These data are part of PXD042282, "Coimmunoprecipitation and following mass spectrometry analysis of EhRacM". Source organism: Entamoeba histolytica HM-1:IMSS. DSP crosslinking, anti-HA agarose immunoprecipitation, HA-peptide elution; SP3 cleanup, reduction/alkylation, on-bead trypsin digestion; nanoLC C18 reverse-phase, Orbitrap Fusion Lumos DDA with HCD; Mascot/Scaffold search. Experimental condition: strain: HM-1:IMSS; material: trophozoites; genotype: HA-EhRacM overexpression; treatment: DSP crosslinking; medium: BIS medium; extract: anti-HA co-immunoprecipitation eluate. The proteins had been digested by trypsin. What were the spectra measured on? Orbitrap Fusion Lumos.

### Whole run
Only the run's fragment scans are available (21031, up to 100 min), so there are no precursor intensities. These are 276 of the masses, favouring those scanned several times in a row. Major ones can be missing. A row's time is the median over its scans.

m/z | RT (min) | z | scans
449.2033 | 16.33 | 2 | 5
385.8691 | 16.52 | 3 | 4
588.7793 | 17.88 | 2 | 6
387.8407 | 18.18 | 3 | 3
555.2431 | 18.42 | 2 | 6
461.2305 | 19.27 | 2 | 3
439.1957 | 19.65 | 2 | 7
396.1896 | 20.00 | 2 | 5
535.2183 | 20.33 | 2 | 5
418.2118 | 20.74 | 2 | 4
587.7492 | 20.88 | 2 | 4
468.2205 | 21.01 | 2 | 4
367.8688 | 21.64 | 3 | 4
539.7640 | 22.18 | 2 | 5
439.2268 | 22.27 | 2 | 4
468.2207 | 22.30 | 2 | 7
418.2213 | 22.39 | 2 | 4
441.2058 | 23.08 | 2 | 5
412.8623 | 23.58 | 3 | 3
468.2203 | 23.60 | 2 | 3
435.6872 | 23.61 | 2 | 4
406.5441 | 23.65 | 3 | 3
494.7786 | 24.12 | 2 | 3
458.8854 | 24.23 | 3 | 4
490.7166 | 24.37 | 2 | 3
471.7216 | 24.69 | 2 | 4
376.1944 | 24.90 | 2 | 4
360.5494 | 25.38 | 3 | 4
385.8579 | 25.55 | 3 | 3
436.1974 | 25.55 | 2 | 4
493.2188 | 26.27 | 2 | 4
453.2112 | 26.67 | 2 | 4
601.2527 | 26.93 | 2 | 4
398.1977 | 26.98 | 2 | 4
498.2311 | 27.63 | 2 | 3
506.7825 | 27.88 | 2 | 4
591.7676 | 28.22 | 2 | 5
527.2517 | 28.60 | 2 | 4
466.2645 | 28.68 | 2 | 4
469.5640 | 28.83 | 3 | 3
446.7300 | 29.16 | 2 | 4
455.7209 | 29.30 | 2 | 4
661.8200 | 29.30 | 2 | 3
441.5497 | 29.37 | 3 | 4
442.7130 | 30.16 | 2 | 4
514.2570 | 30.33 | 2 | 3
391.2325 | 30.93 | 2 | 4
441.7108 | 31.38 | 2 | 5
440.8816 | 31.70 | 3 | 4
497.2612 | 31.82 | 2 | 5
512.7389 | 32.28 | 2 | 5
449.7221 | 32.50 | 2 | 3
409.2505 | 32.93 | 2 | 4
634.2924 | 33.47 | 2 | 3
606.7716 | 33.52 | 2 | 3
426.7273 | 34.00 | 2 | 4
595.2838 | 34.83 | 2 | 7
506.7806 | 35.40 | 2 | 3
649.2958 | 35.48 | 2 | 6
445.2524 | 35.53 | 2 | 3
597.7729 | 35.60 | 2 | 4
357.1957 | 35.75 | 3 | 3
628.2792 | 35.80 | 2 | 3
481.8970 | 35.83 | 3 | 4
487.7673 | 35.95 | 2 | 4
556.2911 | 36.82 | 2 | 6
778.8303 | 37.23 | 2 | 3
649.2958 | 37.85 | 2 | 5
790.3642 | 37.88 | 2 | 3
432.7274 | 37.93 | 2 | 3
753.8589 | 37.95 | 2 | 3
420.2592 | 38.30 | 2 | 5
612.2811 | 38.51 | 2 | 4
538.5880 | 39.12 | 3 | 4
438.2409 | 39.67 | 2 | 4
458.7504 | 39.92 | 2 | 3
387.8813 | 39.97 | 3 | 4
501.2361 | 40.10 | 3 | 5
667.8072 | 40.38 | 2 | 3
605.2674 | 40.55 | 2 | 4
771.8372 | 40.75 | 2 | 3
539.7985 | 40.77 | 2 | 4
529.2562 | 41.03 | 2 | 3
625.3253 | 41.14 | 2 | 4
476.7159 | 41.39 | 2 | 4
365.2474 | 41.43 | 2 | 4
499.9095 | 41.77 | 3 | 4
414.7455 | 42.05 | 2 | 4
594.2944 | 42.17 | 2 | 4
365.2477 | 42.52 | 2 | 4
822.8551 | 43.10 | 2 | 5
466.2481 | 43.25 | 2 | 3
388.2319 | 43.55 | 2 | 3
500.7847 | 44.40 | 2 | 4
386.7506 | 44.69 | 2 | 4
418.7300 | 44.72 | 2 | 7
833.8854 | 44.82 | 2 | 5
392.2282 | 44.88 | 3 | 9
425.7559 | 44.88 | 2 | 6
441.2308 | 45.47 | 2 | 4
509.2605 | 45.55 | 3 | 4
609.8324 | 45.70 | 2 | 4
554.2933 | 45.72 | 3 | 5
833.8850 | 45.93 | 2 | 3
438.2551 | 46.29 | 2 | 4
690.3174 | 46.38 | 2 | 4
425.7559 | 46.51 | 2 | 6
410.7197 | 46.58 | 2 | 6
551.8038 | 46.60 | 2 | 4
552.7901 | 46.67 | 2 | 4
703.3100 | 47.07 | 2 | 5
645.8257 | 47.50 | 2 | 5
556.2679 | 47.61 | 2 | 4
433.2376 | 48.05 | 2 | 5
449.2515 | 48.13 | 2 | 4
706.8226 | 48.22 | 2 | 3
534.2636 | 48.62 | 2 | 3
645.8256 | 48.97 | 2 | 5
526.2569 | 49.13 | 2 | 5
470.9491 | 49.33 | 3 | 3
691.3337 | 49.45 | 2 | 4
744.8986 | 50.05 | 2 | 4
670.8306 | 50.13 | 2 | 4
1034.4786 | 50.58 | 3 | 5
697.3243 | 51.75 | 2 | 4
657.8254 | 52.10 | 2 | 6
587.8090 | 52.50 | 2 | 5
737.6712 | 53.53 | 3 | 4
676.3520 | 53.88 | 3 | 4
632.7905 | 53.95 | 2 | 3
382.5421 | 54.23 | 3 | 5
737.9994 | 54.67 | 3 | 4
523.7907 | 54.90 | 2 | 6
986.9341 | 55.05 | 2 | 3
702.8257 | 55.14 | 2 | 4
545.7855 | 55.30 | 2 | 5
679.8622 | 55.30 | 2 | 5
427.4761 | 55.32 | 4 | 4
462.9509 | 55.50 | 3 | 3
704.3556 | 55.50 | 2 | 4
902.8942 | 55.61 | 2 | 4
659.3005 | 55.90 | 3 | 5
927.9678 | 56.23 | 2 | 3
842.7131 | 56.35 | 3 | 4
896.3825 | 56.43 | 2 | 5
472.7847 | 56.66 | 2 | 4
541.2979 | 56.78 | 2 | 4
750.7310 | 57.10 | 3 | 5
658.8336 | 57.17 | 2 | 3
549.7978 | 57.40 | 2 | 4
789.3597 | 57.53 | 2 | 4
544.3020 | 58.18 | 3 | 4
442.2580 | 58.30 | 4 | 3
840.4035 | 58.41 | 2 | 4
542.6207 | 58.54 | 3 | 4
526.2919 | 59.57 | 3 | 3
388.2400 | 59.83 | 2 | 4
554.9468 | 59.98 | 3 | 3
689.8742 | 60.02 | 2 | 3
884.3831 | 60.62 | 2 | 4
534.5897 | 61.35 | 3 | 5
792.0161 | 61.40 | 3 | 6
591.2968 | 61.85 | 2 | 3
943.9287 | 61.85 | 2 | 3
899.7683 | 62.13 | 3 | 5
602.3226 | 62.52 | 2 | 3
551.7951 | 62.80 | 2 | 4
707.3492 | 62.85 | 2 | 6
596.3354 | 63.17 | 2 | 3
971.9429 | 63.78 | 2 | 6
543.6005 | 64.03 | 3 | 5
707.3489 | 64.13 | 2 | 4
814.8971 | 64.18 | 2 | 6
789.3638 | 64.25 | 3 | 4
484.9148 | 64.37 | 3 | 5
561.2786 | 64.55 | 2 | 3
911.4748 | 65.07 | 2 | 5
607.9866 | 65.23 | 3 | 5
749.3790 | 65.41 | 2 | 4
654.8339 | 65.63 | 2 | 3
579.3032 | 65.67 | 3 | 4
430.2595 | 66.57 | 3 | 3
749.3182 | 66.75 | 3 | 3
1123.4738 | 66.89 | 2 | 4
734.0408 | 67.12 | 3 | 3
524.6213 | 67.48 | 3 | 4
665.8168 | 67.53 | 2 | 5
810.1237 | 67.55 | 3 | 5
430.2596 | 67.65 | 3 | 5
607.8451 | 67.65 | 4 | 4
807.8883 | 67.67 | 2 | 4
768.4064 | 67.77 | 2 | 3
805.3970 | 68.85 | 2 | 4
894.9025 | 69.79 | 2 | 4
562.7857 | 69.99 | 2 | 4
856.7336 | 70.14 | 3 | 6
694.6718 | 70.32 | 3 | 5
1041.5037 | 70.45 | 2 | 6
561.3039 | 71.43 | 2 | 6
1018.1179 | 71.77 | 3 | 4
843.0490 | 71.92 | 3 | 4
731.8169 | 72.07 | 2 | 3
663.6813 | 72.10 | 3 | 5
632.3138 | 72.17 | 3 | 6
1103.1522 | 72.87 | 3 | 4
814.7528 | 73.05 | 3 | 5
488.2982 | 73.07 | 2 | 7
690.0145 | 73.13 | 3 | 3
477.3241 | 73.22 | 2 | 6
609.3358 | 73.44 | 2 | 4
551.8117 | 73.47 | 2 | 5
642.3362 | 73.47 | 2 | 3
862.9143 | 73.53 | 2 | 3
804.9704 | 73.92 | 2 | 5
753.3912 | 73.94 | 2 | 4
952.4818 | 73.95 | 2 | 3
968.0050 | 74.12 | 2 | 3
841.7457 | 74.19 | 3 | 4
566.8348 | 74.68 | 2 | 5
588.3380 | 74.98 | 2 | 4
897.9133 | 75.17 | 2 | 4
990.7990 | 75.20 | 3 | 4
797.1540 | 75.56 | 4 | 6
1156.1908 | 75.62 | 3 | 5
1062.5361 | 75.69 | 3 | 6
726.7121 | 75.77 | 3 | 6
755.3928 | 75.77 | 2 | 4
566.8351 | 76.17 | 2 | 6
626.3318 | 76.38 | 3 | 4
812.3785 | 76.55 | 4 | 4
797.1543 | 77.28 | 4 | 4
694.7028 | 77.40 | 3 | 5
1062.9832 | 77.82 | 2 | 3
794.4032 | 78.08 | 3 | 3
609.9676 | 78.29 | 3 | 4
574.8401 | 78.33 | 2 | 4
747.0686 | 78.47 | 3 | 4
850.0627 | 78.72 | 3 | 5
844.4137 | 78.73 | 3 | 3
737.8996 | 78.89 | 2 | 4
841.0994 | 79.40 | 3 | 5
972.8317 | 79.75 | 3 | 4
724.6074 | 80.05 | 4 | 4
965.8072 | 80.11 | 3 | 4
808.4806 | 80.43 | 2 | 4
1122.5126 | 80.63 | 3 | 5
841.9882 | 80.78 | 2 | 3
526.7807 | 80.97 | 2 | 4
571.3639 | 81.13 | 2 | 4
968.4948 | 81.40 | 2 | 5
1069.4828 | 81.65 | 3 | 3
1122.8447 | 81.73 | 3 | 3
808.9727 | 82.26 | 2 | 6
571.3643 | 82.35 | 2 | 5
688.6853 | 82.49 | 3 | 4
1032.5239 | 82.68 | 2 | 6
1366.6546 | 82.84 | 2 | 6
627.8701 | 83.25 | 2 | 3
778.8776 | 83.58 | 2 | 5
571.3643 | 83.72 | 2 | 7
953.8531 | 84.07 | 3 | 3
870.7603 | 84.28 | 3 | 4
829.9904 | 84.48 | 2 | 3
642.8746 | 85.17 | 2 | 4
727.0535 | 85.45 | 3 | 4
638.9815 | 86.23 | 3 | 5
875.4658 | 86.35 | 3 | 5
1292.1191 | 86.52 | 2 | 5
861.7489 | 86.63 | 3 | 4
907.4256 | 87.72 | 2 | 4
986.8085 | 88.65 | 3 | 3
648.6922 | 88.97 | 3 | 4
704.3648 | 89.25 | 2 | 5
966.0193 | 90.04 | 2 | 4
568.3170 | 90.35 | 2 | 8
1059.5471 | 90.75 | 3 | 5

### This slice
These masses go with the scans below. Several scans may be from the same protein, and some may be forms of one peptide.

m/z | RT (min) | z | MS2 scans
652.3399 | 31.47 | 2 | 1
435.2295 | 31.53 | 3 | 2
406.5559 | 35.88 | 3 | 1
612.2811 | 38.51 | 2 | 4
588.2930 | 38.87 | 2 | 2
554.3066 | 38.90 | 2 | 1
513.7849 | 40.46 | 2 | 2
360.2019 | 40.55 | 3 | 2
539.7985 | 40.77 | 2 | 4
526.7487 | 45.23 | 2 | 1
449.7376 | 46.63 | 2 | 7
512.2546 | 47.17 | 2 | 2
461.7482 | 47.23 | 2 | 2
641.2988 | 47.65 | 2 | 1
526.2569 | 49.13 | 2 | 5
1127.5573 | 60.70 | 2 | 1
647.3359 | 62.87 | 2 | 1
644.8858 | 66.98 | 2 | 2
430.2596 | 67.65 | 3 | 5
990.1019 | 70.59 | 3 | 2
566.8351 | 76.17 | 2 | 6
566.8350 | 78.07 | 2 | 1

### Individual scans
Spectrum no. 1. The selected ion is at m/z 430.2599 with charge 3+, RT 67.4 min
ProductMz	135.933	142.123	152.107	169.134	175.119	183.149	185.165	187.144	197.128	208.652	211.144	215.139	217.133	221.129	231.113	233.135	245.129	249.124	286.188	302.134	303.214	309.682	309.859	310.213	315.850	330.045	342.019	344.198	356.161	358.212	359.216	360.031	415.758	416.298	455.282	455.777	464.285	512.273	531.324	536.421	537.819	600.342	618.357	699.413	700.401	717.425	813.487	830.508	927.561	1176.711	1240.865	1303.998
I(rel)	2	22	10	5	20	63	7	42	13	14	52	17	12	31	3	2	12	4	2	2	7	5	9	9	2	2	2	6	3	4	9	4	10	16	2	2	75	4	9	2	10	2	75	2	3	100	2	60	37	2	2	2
Candidate: LTFPLVSDIKR (99%)
Fragment matches:
m/z 175.119: y1
m/z 303.214: y2
m/z 416.298: y3
m/z 208.652: y3²⁺
m/z 531.324: y4
m/z 618.357: y5
m/z 309.682: y5²⁺
m/z 717.425: y6
m/z 359.216: y6²⁺
m/z 830.508: y7
m/z 415.758: y7²⁺
m/z 927.561: y8
m/z 464.285: y8²⁺
m/z 309.859: y8³⁺
m/z 537.819: y9²⁺
m/z 215.139: b2
m/z 286.188: y2-NH3
m/z 600.342: y5-H2O
m/z 699.413: y6-H2O
m/z 700.401: y6-NH3
m/z 813.487: y7-NH3
m/z 455.282: y8-H2O²⁺
m/z 197.128: b2-H2O
m/z 344.198: b3-H2O
m/z 187.144: a2
m/z 183.149: internal PL-CO
m/z 211.144: internal PL
m/z 217.133: internal FP-CO
m/z 221.129: internal TF-CO
m/z 231.113: internal TF-H2O
m/z 245.129: internal FP
m/z 249.124: internal TF
m/z 302.134: internal VSD
m/z 310.213: internal PLV
m/z 358.212: internal FPL
m/z 512.273: internal PLVSD

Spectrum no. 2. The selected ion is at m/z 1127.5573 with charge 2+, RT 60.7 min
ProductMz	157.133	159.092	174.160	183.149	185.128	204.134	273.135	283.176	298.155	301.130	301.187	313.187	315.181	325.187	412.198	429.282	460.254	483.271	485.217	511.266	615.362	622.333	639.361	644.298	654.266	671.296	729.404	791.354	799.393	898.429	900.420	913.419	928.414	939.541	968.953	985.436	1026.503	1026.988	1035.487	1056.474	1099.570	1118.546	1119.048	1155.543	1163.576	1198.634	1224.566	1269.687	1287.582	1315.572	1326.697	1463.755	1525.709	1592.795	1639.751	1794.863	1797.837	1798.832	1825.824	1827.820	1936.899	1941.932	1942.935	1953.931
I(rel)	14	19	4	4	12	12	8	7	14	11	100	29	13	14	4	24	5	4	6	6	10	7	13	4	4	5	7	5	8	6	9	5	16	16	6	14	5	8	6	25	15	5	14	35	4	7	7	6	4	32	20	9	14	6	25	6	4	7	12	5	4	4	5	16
Candidate: AIQFSDEHGAVC(+57.02)PLNWKPGK (99%)
Fragment matches:
m/z 204.134: y2
m/z 301.187: y3
m/z 429.282: y4
m/z 615.362: y5
m/z 729.404: y6
m/z 939.541: y8
m/z 1099.570: y9
m/z 1198.634: y10
m/z 1269.687: y11
m/z 1326.697: y12
m/z 1463.755: y13
m/z 1592.795: y14
m/z 1794.863: y16
m/z 1941.932: y17
m/z 1035.487: y18²⁺
m/z 185.128: b2
m/z 313.187: b3
m/z 460.254: b4
m/z 791.354: b7
m/z 928.414: b8
m/z 985.436: b9
m/z 1056.474: b10
m/z 1155.543: b11
m/z 1315.572: b12
m/z 1525.709: b14
m/z 1639.751: b15
m/z 1825.824: b16
m/z 913.419: b16²⁺
m/z 1953.931: b17
m/z 283.176: y3-H2O
m/z 1026.988: y18-NH3²⁺
m/z 644.298: b6-H2O
m/z 1936.899: b17-NH3
m/z 968.953: b17-NH3²⁺
m/z 157.133: a2
m/z 900.420: a8
m/z 1287.582: a12
m/z 1797.837: a16
m/z 1118.546: precursor-H2O²⁺
m/z 1119.048: precursor-NH3²⁺
m/z 273.135: internal NW-CO
m/z 301.130: internal NW
m/z 315.181: internal WK
m/z 325.187: internal PLN
m/z 485.217: internal C(+57.02)PLN
m/z 511.266: internal PLNW
m/z 639.361: internal PLNWK
m/z 159.092: imm(W)
m/z 1798.832: a16 isotope
m/z 1942.935: y17 isotope

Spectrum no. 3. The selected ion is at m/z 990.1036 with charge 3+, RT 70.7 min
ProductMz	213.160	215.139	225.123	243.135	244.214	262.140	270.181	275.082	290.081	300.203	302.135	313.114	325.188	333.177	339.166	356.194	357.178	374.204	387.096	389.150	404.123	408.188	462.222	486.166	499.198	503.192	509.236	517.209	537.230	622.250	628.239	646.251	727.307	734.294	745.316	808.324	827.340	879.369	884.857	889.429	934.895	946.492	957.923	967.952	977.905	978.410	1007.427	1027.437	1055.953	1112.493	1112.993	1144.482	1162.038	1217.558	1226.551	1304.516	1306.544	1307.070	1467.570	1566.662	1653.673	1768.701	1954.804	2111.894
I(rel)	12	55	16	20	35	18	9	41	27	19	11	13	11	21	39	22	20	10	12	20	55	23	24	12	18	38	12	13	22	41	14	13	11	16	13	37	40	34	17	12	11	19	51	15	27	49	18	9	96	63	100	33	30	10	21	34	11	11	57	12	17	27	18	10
Candidate: EINC(+57.02)EVIGVSVDSVYC(+57.02)HQAWC(+57.02)EADK (99%)
Fragment matches:
m/z 262.140: y2
m/z 333.177: y3
m/z 462.222: y4
m/z 622.250: y5
m/z 808.324: y6
m/z 879.369: y7
m/z 1007.427: y8
m/z 1144.482: y9
m/z 1304.516: y10
m/z 1467.570: y11
m/z 734.294: y11²⁺
m/z 1566.662: y12
m/z 1653.673: y13
m/z 827.340: y13²⁺
m/z 1768.701: y14
m/z 884.857: y14²⁺
m/z 1954.804: y16
m/z 977.905: y16²⁺
m/z 1027.437: y17²⁺
m/z 1055.953: y18²⁺
m/z 1112.493: y19²⁺
m/z 1162.038: y20²⁺
m/z 1226.551: y21²⁺
m/z 243.135: b2
m/z 357.178: b3
m/z 517.209: b4
m/z 646.251: b5
m/z 745.316: b6
m/z 1217.558: y21-H2O²⁺
m/z 225.123: b2-H2O
m/z 339.166: b3-H2O
m/z 499.198: b4-H2O
m/z 628.239: b5-H2O
m/z 727.307: b6-H2O
m/z 215.139: a2
m/z 213.160: internal VI
m/z 270.181: internal VIG
m/z 275.082: internal NC(+57.02)
m/z 290.081: internal C(+57.02)E
m/z 302.135: internal SVD
m/z 389.150: internal C(+57.02)EV
m/z 404.123: internal NC(+57.02)E
m/z 503.192: internal NC(+57.02)EV
m/z 978.410: y16²⁺ isotope
m/z 1112.993: y19²⁺ isotope

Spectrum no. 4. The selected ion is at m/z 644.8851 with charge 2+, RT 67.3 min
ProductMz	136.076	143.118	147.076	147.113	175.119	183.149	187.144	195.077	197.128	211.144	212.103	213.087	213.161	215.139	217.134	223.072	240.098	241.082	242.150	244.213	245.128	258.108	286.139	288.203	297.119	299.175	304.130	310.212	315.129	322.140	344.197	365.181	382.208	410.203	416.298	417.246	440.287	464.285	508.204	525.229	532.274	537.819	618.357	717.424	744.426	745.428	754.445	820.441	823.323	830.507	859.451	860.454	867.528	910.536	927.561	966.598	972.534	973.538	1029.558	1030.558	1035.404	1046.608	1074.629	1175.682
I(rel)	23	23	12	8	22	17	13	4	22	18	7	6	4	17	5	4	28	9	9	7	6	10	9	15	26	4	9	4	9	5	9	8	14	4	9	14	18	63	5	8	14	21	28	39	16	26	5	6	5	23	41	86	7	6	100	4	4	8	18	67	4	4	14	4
The same neutral mass as scan 1, at another charge and at about the same time. Shared peaks include scan 1's y1, y3, y5, y6, y7, y8, y8²⁺ and y9²⁺.
Candidate: LTFPLVSDIKR (99%)
Fragment matches:
m/z 175.119: y1
m/z 416.298: y3
m/z 618.357: y5
m/z 717.424: y6
m/z 830.507: y7
m/z 927.561: y8
m/z 464.285: y8²⁺
m/z 1074.629: y9
m/z 537.819: y9²⁺
m/z 1175.682: y10
m/z 215.139: b2
m/z 910.536: y8-NH3
m/z 197.128: b2-H2O
m/z 344.197: b3-H2O
m/z 187.144: a2
m/z 310.212: internal PLV
Likely co-fragmented peptide: EQGIDVIDELR, charge 2, m/z 643.83; its peaks: b2 258.108, y2 288.203, b3 315.129, y3 417.246, y4 532.274, y6 744.426, y7 859.451, y8 972.534, y9 1029.558

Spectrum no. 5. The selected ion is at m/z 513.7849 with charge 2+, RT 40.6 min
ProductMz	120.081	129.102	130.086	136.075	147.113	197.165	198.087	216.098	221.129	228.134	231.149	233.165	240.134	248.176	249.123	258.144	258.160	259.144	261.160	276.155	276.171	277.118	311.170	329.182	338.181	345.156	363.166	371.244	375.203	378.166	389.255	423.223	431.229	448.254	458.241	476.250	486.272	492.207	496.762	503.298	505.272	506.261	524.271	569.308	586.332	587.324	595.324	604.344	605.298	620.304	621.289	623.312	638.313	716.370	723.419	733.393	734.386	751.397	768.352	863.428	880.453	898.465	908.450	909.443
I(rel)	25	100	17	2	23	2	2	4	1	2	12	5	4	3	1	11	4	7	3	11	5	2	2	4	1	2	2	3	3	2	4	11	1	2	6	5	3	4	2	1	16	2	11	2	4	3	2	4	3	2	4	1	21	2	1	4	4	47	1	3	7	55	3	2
Candidate: KFINTFEK (99%)
Fragment matches:
m/z 147.113: y1
m/z 276.155: y2
m/z 423.223: y3
m/z 524.271: y4
m/z 638.313: y5
m/z 751.397: y6
m/z 898.465: y7
m/z 276.171: b2
m/z 389.255: b3
m/z 503.298: b4
m/z 604.344: b5
m/z 880.453: b7
m/z 129.102: y1-H2O
m/z 130.086: y1-NH3
m/z 258.144: y2-H2O
m/z 506.261: y4-H2O
m/z 620.304: y5-H2O
m/z 621.289: y5-NH3
m/z 258.160: b2-H2O
m/z 259.144: b2-NH3
m/z 371.244: b3-H2O
m/z 486.272: b4-NH3
m/z 586.332: b5-H2O
m/z 587.324: b5-NH3
m/z 734.386: b6-NH3
m/z 863.428: b7-NH3
m/z 248.176: a2
m/z 505.272: precursor-NH3²⁺
m/z 198.087: internal NT-H2O
m/z 216.098: internal NT
m/z 221.129: internal TF-CO
m/z 228.134: internal IN
m/z 233.165: internal FI-CO
m/z 249.123: internal TF
m/z 261.160: internal FI
m/z 277.118: internal FE
m/z 311.170: internal INT-H2O
m/z 329.182: internal INT
m/z 345.156: internal NTF-H2O
m/z 363.166: internal NTF
m/z 375.203: internal FIN
m/z 378.166: internal TFE
m/z 476.250: internal FINT
m/z 492.207: internal NTFE
m/z 120.081: imm(F)

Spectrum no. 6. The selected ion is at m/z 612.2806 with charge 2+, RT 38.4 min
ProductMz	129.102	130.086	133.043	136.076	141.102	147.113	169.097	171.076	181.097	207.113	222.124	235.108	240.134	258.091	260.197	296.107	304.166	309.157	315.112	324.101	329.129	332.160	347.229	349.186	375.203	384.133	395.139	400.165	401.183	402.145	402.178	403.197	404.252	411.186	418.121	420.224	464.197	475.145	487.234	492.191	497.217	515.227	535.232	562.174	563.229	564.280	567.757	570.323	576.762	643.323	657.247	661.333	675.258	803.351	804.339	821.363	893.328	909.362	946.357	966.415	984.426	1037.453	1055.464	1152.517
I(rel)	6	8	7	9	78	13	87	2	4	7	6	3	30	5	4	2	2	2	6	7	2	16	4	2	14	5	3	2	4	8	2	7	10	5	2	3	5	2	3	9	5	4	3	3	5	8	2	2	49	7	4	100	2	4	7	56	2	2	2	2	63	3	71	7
Candidate: APAYC(+57.02)PC(+57.02)GSIK (99%)
Fragment matches:
m/z 147.113: y1
m/z 260.197: y2
m/z 347.229: y3
m/z 404.252: y4
m/z 564.280: y5
m/z 661.333: y6
m/z 821.363: y7
m/z 411.186: y7²⁺
m/z 984.426: y8
m/z 1055.464: y9
m/z 1152.517: y10
m/z 576.762: y10²⁺
m/z 169.097: b2
m/z 240.134: b3
m/z 403.197: b4
m/z 563.229: b5
m/z 129.102: y1-H2O
m/z 130.086: y1-NH3
m/z 643.323: y6-H2O
m/z 803.351: y7-H2O
m/z 804.339: y7-NH3
m/z 402.178: y7-H2O²⁺
m/z 966.415: y8-H2O
m/z 1037.453: y9-H2O
m/z 567.757: y10-H2O²⁺
m/z 222.124: b3-H2O
m/z 946.357: b9-H2O
m/z 141.102: a2
m/z 375.203: a4
m/z 535.232: a5
m/z 207.113: internal AY-CO
m/z 235.108: internal AY
m/z 258.091: internal C(+57.02)P
m/z 296.107: internal YC(+57.02)-CO
m/z 315.112: internal PC(+57.02)G
m/z 324.101: internal YC(+57.02)
m/z 332.160: internal PAY
m/z 395.139: internal AYC(+57.02)
m/z 402.145: internal PC(+57.02)GS
m/z 418.121: internal C(+57.02)PC(+57.02)
m/z 475.145: internal C(+57.02)PC(+57.02)G
m/z 492.191: internal PAYC(+57.02)
m/z 515.227: internal PC(+57.02)GSI
m/z 133.043: imm(C(cam))
m/z 136.076: imm(Y)

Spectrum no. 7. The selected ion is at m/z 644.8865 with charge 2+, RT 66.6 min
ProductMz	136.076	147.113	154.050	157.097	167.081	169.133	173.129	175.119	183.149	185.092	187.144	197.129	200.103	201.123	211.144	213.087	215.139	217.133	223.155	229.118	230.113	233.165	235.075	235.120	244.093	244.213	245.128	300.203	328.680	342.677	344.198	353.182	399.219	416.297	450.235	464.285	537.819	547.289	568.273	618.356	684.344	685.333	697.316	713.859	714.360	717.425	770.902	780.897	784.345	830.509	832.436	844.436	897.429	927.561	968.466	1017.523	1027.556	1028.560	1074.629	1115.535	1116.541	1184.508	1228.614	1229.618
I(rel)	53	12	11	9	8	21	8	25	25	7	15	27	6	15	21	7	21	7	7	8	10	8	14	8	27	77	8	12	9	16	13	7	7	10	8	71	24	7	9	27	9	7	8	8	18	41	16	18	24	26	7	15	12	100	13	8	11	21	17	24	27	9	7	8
Same neutral mass as scan 1, in a different charge state. Recurring here: scan 1's y1, y3, y5, y6, y7, y8, y8²⁺ and y9²⁺.
Candidate: LTFPLVSDIKR (99%)
Fragment matches:
m/z 175.119: y1
m/z 416.297: y3
m/z 618.356: y5
m/z 717.425: y6
m/z 830.509: y7
m/z 927.561: y8
m/z 464.285: y8²⁺
m/z 1074.629: y9
m/z 537.819: y9²⁺
m/z 215.139: b2
m/z 197.129: b2-H2O
m/z 344.198: b3-H2O
m/z 187.144: a2
Likely co-fragmented peptide: QELPPHIFALSEETYR, charge 3, m/z 644.00; its peaks: y4 568.273, y5 697.316, y6 784.345, y7 897.429, y8 968.466, y9 1115.535, y10 1228.614

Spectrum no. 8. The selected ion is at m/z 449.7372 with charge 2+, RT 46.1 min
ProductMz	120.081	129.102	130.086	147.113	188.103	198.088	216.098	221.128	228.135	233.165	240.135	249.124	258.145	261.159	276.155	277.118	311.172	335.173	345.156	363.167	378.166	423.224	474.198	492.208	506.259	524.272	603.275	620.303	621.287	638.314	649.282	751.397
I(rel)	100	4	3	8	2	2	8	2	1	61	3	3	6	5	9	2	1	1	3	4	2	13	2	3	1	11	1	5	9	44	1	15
Relative to scan 5, the neutral mass is about 128.10 Da lighter. Shared peaks include that scan's y1, y2, y3, y4, y5 and y6. Shifted by that mass: that scan's b3 to 261.159 (b2 here).
Candidate: FINTFEK (99%)
Fragment matches:
m/z 147.113: y1
m/z 276.155: y2
m/z 423.224: y3
m/z 524.272: y4
m/z 638.314: y5
m/z 751.397: y6
m/z 261.159: b2
m/z 129.102: y1-H2O
m/z 130.086: y1-NH3
m/z 258.145: y2-H2O
m/z 506.259: y4-H2O
m/z 620.303: y5-H2O
m/z 621.287: y5-NH3
m/z 233.165: a2
m/z 188.103: internal NT-CO
m/z 198.088: internal NT-H2O
m/z 216.098: internal NT
m/z 221.128: internal TF-CO
m/z 228.135: internal IN
m/z 249.124: internal TF
m/z 277.118: internal FE
m/z 345.156: internal NTF-H2O
m/z 363.167: internal NTF
m/z 378.166: internal TFE
m/z 492.208: internal NTFE
m/z 120.081: imm(F)

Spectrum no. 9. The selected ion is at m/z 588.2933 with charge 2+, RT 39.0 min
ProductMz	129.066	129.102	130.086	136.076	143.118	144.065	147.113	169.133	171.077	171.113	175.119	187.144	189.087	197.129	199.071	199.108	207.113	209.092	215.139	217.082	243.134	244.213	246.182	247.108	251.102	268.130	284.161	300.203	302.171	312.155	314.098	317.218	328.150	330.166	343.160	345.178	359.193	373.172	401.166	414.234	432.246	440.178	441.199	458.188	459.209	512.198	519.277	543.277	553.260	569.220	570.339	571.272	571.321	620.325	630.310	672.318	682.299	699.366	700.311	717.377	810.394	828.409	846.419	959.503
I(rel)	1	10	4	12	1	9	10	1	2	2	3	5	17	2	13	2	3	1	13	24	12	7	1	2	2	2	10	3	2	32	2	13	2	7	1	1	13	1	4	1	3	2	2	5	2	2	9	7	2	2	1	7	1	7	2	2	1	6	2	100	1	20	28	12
Candidate: DTIEPTSDGIK (99%)
Fragment matches:
m/z 147.113: y1
m/z 317.218: y3
m/z 432.246: y4
m/z 519.277: y5
m/z 620.325: y6
m/z 717.377: y7
m/z 359.193: y7²⁺
m/z 846.419: y8
m/z 959.503: y9
m/z 217.082: b2
m/z 330.166: b3
m/z 459.209: b4
m/z 129.102: y1-H2O
m/z 130.086: y1-NH3
m/z 414.234: y4-H2O
m/z 699.366: y7-H2O
m/z 828.409: y8-H2O
m/z 199.071: b2-H2O
m/z 312.155: b3-H2O
m/z 441.199: b4-H2O
m/z 189.087: a2
m/z 302.171: a3
m/z 143.118: internal GI-CO
m/z 171.113: internal GI
m/z 187.144: internal TI-CO
m/z 197.129: internal TI-H2O
m/z 199.108: internal PT
m/z 215.139: internal TI
m/z 243.134: internal IE
m/z 328.150: internal EPT
m/z 373.172: internal SDGI
m/z 401.166: internal PTSD
m/z 458.188: internal PTSDG
m/z 571.272: internal PTSDGI

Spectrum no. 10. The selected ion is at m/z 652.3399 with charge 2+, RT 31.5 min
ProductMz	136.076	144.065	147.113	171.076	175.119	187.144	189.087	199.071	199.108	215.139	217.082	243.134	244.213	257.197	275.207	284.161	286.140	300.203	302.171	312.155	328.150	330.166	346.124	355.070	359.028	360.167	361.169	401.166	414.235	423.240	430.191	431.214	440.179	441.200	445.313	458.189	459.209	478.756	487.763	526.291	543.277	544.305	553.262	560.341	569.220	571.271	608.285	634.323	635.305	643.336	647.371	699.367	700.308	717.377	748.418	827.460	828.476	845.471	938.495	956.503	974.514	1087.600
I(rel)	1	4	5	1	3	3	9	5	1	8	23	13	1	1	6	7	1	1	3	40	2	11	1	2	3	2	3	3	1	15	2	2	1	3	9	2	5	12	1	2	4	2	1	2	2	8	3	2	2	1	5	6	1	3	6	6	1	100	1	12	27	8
Compared with scan 9, the neutral mass is about 128.09 Da heavier. Shared peaks include scan 9's b2, b3, b4 and y1. Shifted by that mass: scan 9's y3 to 445.313 (y4 here), y4 to 560.341 (y5 here), y5 to 647.371 (y6 here), y6 to 748.418 (y7 here), y7 to 845.471 (y8 here).
Candidate: DTIEPTSDGIKK (99%)
Fragment matches:
m/z 147.113: y1
m/z 275.207: y2
m/z 445.313: y4
m/z 560.341: y5
m/z 647.371: y6
m/z 748.418: y7
m/z 845.471: y8
m/z 423.240: y8²⁺
m/z 974.514: y9
m/z 487.763: y9²⁺
m/z 1087.600: y10
m/z 544.305: y10²⁺
m/z 217.082: b2
m/z 330.166: b3
m/z 459.209: b4
m/z 257.197: y2-H2O
m/z 827.460: y8-H2O
m/z 414.235: y8-H2O²⁺
m/z 956.503: y9-H2O
m/z 478.756: y9-H2O²⁺
m/z 199.071: b2-H2O
m/z 312.155: b3-H2O
m/z 441.200: b4-H2O
m/z 189.087: a2
m/z 302.171: a3
m/z 431.214: a4
m/z 643.336: precursor-H2O²⁺
m/z 187.144: internal TI-CO
m/z 199.108: internal PT
m/z 215.139: internal TI
m/z 243.134: internal IE
m/z 286.140: internal PTS
m/z 328.150: internal EPT
m/z 401.166: internal PTSD
m/z 458.189: internal PTSDG
m/z 571.271: internal PTSDGI

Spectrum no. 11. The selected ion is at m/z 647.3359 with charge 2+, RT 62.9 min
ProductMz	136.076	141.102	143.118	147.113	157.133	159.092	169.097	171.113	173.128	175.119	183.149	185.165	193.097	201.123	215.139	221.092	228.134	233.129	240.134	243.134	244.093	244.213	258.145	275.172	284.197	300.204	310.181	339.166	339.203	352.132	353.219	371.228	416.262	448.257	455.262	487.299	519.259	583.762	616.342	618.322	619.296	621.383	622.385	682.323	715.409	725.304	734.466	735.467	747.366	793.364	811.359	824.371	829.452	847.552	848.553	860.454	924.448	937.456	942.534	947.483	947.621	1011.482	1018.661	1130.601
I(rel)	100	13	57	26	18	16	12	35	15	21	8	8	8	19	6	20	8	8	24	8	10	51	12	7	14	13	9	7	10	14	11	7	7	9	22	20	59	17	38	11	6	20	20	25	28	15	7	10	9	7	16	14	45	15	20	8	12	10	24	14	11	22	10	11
Candidate: YGMLNVEAGIAR (99%)
Fragment matches:
m/z 175.119: y1
m/z 416.262: y4
m/z 487.299: y5
m/z 616.342: y6
m/z 715.409: y7
m/z 829.452: y8
m/z 942.534: y9
m/z 1130.601: y11
m/z 221.092: b2
m/z 352.132: b3
m/z 193.097: a2
m/z 136.076: imm(Y)
Likely co-fragmented peptide: GILSLEYPM(+15.99)QK, charge 2, m/z 647.84; its peaks: y1 147.113, b2 171.113, y2 275.172, b3 284.197, b4 371.228, y4 519.259, y5 682.323, y7 924.448, y8 1011.482

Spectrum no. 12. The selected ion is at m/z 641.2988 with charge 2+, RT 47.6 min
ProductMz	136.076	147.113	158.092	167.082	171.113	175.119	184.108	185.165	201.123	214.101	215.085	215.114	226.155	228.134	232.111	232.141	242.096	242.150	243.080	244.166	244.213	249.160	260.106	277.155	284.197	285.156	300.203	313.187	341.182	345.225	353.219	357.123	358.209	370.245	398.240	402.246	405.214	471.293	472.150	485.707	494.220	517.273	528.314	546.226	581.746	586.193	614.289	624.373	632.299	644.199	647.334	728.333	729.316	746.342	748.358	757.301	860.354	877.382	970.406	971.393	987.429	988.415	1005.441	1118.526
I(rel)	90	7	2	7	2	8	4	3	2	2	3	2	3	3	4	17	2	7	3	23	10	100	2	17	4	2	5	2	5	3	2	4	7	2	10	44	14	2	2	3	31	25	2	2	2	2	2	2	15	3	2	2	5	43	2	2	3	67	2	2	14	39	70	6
Candidate: YIQMNDDGIGR (99%)
Fragment matches:
m/z 175.119: y1
m/z 232.141: y2
m/z 345.225: y3
m/z 402.246: y4
m/z 517.273: y5
m/z 632.299: y6
m/z 746.342: y7
m/z 877.382: y8
m/z 1005.441: y9
m/z 1118.526: y10
m/z 277.155: b2
m/z 405.214: b3
m/z 158.092: y1-NH3
m/z 215.114: y2-NH3
m/z 614.289: y6-H2O
m/z 728.333: y7-H2O
m/z 729.316: y7-NH3
m/z 860.354: y8-NH3
m/z 987.429: y9-H2O
m/z 988.415: y9-NH3
m/z 494.220: y9-H2O²⁺
m/z 249.160: a2
m/z 171.113: internal GI
m/z 228.134: internal GIG
m/z 232.111: internal QM-CO
m/z 242.150: internal IQ
m/z 260.106: internal QM
m/z 136.076: imm(Y)

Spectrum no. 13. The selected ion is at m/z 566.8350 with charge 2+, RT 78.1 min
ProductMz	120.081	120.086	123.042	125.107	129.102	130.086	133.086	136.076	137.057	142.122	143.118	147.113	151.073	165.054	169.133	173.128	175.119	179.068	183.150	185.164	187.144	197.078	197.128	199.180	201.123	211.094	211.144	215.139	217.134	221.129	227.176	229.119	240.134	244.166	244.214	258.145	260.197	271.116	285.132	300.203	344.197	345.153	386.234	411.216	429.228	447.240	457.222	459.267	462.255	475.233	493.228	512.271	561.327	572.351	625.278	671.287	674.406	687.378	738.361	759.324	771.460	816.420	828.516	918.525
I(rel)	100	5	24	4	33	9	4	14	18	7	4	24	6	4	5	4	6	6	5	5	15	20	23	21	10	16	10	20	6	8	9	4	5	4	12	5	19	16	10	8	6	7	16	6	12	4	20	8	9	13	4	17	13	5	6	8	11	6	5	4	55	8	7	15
Compared with scan 4, this peptide measures about 156.10 Da lighter. Recurring here: scan 4's b2. Moved by the same mass: that scan's y3 to 260.197 (y2 here), y5 to 462.255 (y4 here), y6 to 561.327 (y5 here), y7 to 674.406 (y6 here), y8 to 771.460 (y7 here).
Candidate: LTFPLVSDIK (99%)
Fragment matches:
m/z 147.113: y1
m/z 260.197: y2
m/z 462.255: y4
m/z 561.327: y5
m/z 674.406: y6
m/z 771.460: y7
m/z 386.234: y7²⁺
m/z 918.525: y8
m/z 215.139: b2
m/z 572.351: b5
m/z 129.102: y1-H2O
m/z 130.086: y1-NH3
m/z 197.128: b2-H2O
m/z 344.197: b3-H2O
m/z 187.144: a2
m/z 183.150: internal PL-CO
m/z 201.123: internal DI-CO
m/z 211.144: internal PL
m/z 229.119: internal DI
m/z 512.271: internal PLVSD
m/z 120.081: imm(F)

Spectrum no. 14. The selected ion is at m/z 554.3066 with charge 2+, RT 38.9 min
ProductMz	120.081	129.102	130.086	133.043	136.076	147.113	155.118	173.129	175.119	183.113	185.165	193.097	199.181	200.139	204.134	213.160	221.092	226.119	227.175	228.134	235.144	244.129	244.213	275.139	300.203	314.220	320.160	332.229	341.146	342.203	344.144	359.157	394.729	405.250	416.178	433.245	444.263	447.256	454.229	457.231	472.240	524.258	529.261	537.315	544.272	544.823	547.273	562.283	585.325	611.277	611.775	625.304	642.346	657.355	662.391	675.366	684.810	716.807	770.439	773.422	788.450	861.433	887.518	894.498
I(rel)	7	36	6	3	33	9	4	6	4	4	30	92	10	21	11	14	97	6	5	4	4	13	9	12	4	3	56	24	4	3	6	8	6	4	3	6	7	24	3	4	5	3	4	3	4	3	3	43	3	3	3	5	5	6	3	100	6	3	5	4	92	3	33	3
Candidate: GYVIIDDKGK (99%)
Fragment matches:
m/z 147.113: y1
m/z 204.134: y2
m/z 332.229: y3
m/z 447.256: y4
m/z 562.283: y5
m/z 675.366: y6
m/z 788.450: y7
m/z 394.729: y7²⁺
m/z 887.518: y8
m/z 444.263: y8²⁺
m/z 221.092: b2
m/z 320.160: b3
m/z 433.245: b4
m/z 129.102: y1-H2O
m/z 130.086: y1-NH3
m/z 314.220: y3-H2O
m/z 544.272: y5-H2O
m/z 657.355: y6-H2O
m/z 770.439: y7-H2O
m/z 193.097: a2
m/z 405.250: a4
m/z 185.165: internal VI-CO
m/z 199.181: internal II-CO
m/z 213.160: internal VI
m/z 227.175: internal II
m/z 244.129: internal DK
m/z 342.203: internal IID
m/z 344.144: internal IDD
m/z 359.157: internal DDK
m/z 416.178: internal DDKG
m/z 457.231: internal IIDD
m/z 472.240: internal IDDK
m/z 136.076: imm(Y)

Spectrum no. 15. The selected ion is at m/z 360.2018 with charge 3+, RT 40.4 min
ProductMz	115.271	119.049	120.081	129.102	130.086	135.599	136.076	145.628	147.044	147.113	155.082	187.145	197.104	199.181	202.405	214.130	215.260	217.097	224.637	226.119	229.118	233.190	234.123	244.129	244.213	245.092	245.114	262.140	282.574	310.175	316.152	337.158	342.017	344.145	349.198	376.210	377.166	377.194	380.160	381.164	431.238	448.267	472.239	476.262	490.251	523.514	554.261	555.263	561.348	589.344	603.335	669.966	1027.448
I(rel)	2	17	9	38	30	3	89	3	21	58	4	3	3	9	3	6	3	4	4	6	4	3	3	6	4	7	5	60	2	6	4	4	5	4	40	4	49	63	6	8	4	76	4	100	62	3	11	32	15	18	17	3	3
Candidate: RGYVIIDDK (99%)
Fragment matches:
m/z 147.113: y1
m/z 262.140: y2
m/z 377.166: y3
m/z 490.251: y4
m/z 603.335: y5
m/z 214.130: b2
m/z 377.194: b3
m/z 476.262: b4
m/z 589.344: b5
m/z 129.102: y1-H2O
m/z 130.086: y1-NH3
m/z 244.129: y2-H2O
m/z 245.114: y2-NH3
m/z 472.239: y4-H2O
m/z 197.104: b2-NH3
m/z 349.198: a3
m/z 448.267: a4
m/z 561.348: a5
m/z 229.118: internal ID
m/z 344.145: internal IDD
m/z 136.076: imm(Y)

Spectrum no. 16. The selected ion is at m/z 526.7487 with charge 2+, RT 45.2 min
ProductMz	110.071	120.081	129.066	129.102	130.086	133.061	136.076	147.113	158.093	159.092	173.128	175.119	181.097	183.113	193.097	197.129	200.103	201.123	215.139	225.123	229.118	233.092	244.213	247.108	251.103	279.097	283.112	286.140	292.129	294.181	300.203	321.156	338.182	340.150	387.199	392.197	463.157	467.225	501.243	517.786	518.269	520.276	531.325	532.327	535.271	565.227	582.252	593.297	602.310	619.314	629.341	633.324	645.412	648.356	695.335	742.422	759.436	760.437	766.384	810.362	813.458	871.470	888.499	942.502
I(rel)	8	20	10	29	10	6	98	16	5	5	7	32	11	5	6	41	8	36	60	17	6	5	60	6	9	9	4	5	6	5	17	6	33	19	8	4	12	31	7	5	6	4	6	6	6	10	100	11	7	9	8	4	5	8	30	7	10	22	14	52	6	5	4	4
Candidate: EIDIN(+0.98)EYR (99%)
Fragment matches:
m/z 175.119: y1
m/z 338.182: y2
m/z 467.225: y3
m/z 582.252: y4
m/z 695.335: y5
m/z 810.362: y6
m/z 158.093: y1-NH3
m/z 321.156: y2-NH3
m/z 565.227: y4-NH3
m/z 225.123: b2-H2O
m/z 340.150: b3-H2O
m/z 215.139: a2
m/z 201.123: internal ID-CO
m/z 229.118: internal ID
m/z 136.076: imm(Y)

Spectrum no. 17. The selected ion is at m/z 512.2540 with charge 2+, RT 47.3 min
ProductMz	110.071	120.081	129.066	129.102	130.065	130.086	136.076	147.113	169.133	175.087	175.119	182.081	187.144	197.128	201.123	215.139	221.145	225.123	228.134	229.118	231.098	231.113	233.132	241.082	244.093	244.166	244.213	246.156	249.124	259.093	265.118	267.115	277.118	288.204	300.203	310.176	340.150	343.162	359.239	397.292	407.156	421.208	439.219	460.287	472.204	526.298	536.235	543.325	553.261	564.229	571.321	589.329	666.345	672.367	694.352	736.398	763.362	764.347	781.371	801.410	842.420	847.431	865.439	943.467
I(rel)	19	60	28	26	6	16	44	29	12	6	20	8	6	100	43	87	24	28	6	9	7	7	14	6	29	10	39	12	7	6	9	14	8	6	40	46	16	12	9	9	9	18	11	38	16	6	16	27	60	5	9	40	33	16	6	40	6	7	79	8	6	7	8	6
Candidate: EIDINEYK (99%)
Fragment matches:
m/z 147.113: y1
m/z 310.176: y2
m/z 439.219: y3
m/z 553.261: y4
m/z 666.345: y5
m/z 781.371: y6
m/z 129.102: y1-H2O
m/z 130.086: y1-NH3
m/z 421.208: y3-H2O
m/z 536.235: y4-NH3
m/z 763.362: y6-H2O
m/z 764.347: y6-NH3
m/z 225.123: b2-H2O
m/z 340.150: b3-H2O
m/z 215.139: a2
m/z 343.162: internal DIN
m/z 407.156: internal NEY
m/z 472.204: internal DINE
m/z 136.076: imm(Y)

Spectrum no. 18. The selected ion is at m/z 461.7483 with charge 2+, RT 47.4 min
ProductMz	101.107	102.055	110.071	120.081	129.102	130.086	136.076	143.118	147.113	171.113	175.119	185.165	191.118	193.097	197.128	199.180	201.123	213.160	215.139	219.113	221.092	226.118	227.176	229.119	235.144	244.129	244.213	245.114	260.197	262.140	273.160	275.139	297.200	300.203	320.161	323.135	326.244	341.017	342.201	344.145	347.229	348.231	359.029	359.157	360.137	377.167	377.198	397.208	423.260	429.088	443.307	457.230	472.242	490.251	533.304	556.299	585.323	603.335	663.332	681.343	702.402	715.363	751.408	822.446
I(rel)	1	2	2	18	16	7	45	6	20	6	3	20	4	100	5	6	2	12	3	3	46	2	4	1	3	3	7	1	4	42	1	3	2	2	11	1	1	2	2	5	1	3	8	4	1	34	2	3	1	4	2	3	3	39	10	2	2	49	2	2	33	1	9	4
Compared with scan 15, this peptide measures about 156.10 Da lighter. The peaks in common include that scan's y1, y2, y3, y4 and y5. Shifted by that mass: scan 15's b3 to 221.092 (b2 here), b4 to 320.161 (b3 here).
Candidate: GYVIIDDK (99%)
Fragment matches:
m/z 147.113: y1
m/z 262.140: y2
m/z 377.167: y3
m/z 490.251: y4
m/z 603.335: y5
m/z 702.402: y6
m/z 221.092: b2
m/z 320.161: b3
m/z 129.102: y1-H2O
m/z 130.086: y1-NH3
m/z 244.129: y2-H2O
m/z 245.114: y2-NH3
m/z 359.157: y3-H2O
m/z 360.137: y3-NH3
m/z 472.242: y4-H2O
m/z 585.323: y5-H2O
m/z 193.097: a2
m/z 185.165: internal VI-CO
m/z 199.180: internal II-CO
m/z 201.123: internal ID-CO
m/z 213.160: internal VI
m/z 227.176: internal II
m/z 229.119: internal ID
m/z 326.244: internal VII
m/z 342.201: internal IID
m/z 344.145: internal IDD
m/z 457.230: internal IIDD
m/z 101.107: imm(K)
m/z 136.076: imm(Y)

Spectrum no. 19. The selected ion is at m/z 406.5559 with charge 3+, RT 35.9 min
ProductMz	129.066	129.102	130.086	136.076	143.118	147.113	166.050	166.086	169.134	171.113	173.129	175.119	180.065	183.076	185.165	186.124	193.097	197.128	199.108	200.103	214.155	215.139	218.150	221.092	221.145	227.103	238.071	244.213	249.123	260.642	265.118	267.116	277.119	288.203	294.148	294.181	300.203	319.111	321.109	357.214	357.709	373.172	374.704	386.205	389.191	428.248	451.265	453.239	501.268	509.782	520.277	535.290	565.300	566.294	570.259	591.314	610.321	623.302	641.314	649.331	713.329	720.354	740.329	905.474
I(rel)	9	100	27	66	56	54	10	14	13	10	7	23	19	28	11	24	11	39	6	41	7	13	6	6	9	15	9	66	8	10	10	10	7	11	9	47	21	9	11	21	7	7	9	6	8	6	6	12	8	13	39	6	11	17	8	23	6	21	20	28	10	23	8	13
Candidate: AQIGKEAPEFK (99%)
Fragment matches:
m/z 147.113: y1
m/z 294.181: y2
m/z 520.277: y4
m/z 260.642: y4²⁺
m/z 591.314: y5
m/z 720.354: y6
m/z 905.474: y8
m/z 453.239: y8²⁺
m/z 509.782: y9²⁺
m/z 200.103: b2
m/z 129.102: y1-H2O
m/z 130.086: y1-NH3
m/z 501.268: y9-NH3²⁺
m/z 565.300: y10-NH3²⁺
m/z 183.076: b2-NH3
m/z 610.321: b6-NH3
m/z 386.205: internal GKEA
m/z 428.248: internal IGKE

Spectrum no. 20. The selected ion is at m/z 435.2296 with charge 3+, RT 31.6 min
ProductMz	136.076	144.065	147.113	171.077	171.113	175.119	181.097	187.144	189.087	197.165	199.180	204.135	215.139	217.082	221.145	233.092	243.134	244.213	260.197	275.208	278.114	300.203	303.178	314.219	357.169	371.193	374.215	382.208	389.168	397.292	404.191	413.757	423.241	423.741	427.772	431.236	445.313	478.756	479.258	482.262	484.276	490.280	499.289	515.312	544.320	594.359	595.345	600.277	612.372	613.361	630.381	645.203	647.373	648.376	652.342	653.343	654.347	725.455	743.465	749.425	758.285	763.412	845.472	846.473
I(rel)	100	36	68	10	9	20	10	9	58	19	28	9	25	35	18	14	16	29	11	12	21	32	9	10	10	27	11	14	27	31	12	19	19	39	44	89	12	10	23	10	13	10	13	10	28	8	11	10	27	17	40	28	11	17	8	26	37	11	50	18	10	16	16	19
Same neutral mass as scan 10, in a different charge state and at about the same time. Recurring here: that scan's b2, y1, y2, y4, y6, y8 and y8²⁺.
Candidate: DTIEPTSDGIKK (99%)
Fragment matches:
m/z 147.113: y1
m/z 275.208: y2
m/z 445.313: y4
m/z 647.373: y6
m/z 845.472: y8
m/z 423.241: y8²⁺
m/z 217.082: b2
m/z 478.756: y9-H2O²⁺
m/z 189.087: a2
m/z 652.342: precursor²⁺

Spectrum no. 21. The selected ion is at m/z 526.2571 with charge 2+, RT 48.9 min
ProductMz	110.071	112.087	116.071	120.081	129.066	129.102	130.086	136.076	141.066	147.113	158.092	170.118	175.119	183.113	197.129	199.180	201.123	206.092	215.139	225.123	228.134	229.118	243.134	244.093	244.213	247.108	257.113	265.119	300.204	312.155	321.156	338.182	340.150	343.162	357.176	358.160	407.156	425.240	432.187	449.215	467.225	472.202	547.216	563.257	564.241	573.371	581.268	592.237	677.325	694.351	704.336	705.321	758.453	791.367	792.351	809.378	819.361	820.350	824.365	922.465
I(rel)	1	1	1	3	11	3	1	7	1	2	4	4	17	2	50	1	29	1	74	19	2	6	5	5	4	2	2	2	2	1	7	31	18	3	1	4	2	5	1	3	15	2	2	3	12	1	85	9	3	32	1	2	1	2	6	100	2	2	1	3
Against scan 16, this peptide measures about 0.98 Da lighter. Shared peaks include that scan's y1, y2 and y3. Moved by the same mass: scan 16's y4 to 581.268, y5 to 694.351, y6 to 809.378.
Candidate: EIDINEYR (99%)
Fragment matches:
m/z 175.119: y1
m/z 338.182: y2
m/z 467.225: y3
m/z 581.268: y4
m/z 694.351: y5
m/z 809.378: y6
m/z 922.465: y7
m/z 243.134: b2
m/z 358.160: b3
m/z 158.092: y1-NH3
m/z 321.156: y2-NH3
m/z 449.215: y3-H2O
m/z 563.257: y4-H2O
m/z 564.241: y4-NH3
m/z 677.325: y5-NH3
m/z 791.367: y6-H2O
m/z 792.351: y6-NH3
m/z 225.123: b2-H2O
m/z 340.150: b3-H2O
m/z 215.139: a2
m/z 201.123: internal ID-CO
m/z 228.134: internal IN
m/z 229.118: internal ID
m/z 244.093: internal NE
m/z 343.162: internal DIN
m/z 357.176: internal INE
m/z 407.156: internal NEY
m/z 472.202: internal DINE
m/z 112.087: imm(R-NH3)
m/z 136.076: imm(Y)

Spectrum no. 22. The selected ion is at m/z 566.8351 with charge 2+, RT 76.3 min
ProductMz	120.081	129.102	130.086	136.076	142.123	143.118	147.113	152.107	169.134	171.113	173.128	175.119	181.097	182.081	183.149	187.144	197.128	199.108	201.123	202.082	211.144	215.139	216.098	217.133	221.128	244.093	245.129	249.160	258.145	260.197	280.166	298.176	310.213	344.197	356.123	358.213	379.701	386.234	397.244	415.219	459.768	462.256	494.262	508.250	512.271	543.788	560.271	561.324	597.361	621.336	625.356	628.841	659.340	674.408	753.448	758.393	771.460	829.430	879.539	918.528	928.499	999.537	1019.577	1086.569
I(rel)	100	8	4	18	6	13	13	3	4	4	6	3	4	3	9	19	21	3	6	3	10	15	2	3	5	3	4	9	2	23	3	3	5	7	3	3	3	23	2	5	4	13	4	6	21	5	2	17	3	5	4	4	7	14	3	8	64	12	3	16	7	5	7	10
Same precursor as scan 13, but 2 min earlier. Recurring here: that scan's y1, y2, y4, y5, y6, y7, y7²⁺ and y8.
Candidate: LTFPLVSDIK (99%)
Fragment matches:
m/z 147.113: y1
m/z 260.197: y2
m/z 462.256: y4
m/z 561.324: y5
m/z 674.408: y6
m/z 771.460: y7
m/z 386.234: y7²⁺
m/z 918.528: y8
m/z 459.768: y8²⁺
m/z 1019.577: y9
m/z 215.139: b2
m/z 129.102: y1-H2O
m/z 130.086: y1-NH3
m/z 753.448: y7-H2O
m/z 197.128: b2-H2O
m/z 344.197: b3-H2O
m/z 187.144: a2
m/z 183.149: internal PL-CO
m/z 211.144: internal PL
m/z 217.133: internal FP-CO
m/z 245.129: internal FP
m/z 310.213: internal PLV
m/z 358.213: internal FPL
m/z 397.244: internal PLVS
m/z 415.219: internal LVSD
m/z 512.271: internal PLVSD
m/z 625.356: internal PLVSDI
m/z 120.081: imm(F)
Likely co-fragmented peptide: LSNEGLSAVAHLFGER, charge 3, m/z 567.30; its peaks: y1 175.119, b2 201.123, y4 508.250, y5 621.336, y6 758.393, y7 829.430, y8 928.499, y9 999.537, y10 1086.569

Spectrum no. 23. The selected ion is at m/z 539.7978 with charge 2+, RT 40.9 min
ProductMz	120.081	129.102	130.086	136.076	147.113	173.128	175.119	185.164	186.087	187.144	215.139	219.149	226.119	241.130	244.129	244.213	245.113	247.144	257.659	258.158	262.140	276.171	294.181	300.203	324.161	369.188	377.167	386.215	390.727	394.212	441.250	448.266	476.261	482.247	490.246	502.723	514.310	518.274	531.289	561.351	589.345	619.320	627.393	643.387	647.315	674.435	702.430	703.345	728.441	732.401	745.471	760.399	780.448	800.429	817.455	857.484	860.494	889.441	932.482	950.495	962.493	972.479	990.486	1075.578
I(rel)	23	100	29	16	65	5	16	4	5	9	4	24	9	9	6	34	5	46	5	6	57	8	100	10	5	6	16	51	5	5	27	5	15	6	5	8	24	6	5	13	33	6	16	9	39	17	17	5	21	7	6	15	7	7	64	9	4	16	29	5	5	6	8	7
The same neutral mass as scan 15, in a different charge state and at about the same time. Recurring here: scan 15's b4, b5, y1, y2, y3 and y4.
Candidate: RGYVIIDDK (99%)
Fragment matches:
m/z 147.113: y1
m/z 262.140: y2
m/z 377.167: y3
m/z 490.246: y4
m/z 476.261: b4
m/z 589.345: b5
m/z 702.430: b6
m/z 817.455: b7
m/z 932.482: b8
m/z 129.102: y1-H2O
m/z 130.086: y1-NH3
m/z 244.129: y2-H2O
m/z 245.113: y2-NH3
m/z 800.429: b7-NH3
m/z 448.266: a4
m/z 561.351: a5
m/z 674.435: a6
m/z 531.289: precursor-NH3²⁺
m/z 136.076: imm(Y)
Likely co-fragmented peptide: TRPYEIETLKPNR, charge 3, m/z 539.63; its peaks: y1 175.119, b2 258.158, y3 386.215, y4 514.310, b4 518.274, y5 627.393, b5 647.315, y6 728.441, b6 760.399, y7 857.484, b7 889.441, b8 990.486

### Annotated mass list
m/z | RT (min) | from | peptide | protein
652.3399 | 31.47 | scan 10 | DTIEPTSDGIKK | a variant or close relative of Putative peroxiredoxin (P19476)
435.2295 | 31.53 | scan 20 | DTIEPTSDGIKK | a variant or close relative of Putative peroxiredoxin (P19476)
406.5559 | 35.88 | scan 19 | AQIGKEAPEFK | Putative peroxiredoxin (P19476)
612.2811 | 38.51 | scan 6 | APAYC(+57.02)PC(+57.02)GSIK | Putative peroxiredoxin (P19476)
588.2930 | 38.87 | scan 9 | DTIEPTSDGIK | a variant or close relative of Putative peroxiredoxin (P19476)
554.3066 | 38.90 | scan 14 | GYVIIDDKGK | Putative peroxiredoxin (P19476)
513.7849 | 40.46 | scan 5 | KFINTFEK | Putative peroxiredoxin (P19476)
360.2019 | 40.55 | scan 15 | RGYVIIDDK | Putative peroxiredoxin (P19476)
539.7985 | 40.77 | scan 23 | RGYVIIDDK | Putative peroxiredoxin (P19476)
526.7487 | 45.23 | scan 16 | EIDIN(+0.98)EYR | Putative peroxiredoxin (P19476)
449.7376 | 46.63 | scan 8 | FINTFEK | Putative peroxiredoxin (P19476)
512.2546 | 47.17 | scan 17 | EIDINEYK | a variant or close relative of Putative peroxiredoxin (P19476)
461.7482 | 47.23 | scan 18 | GYVIIDDK | Putative peroxiredoxin (P19476)
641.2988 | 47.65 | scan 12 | YIQMNDDGIGR | Putative peroxiredoxin (P19476)
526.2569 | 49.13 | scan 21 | EIDINEYR | Putative peroxiredoxin (P19476)
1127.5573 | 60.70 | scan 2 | AIQFSDEHGAVC(+57.02)PLNWKPGK | Putative peroxiredoxin (P19476)
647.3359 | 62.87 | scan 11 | YGMLNVEAGIAR | Putative peroxiredoxin (P19476)
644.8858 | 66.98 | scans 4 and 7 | LTFPLVSDIKR | Putative peroxiredoxin (P19476)
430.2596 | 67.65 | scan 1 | LTFPLVSDIKR | Putative peroxiredoxin (P19476)
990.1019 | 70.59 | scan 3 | EINC(+57.02)EVIGVSVDSVYC(+57.02)HQAWC(+57.02)EADK | Putative peroxiredoxin (P19476)
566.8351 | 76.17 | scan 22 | LTFPLVSDIK | Putative peroxiredoxin (P19476)
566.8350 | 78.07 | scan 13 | LTFPLVSDIK | Putative peroxiredoxin (P19476)

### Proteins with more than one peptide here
- Scans 1, 2, 3, 4, 5, 6, 7, 8, 9, 10, 11, 12, 13, 14, 15, 16, 17, 18, 19, 20, 21, 22 and 23: 17 peptides of Putative peroxiredoxin (P19476) or of its close relatives.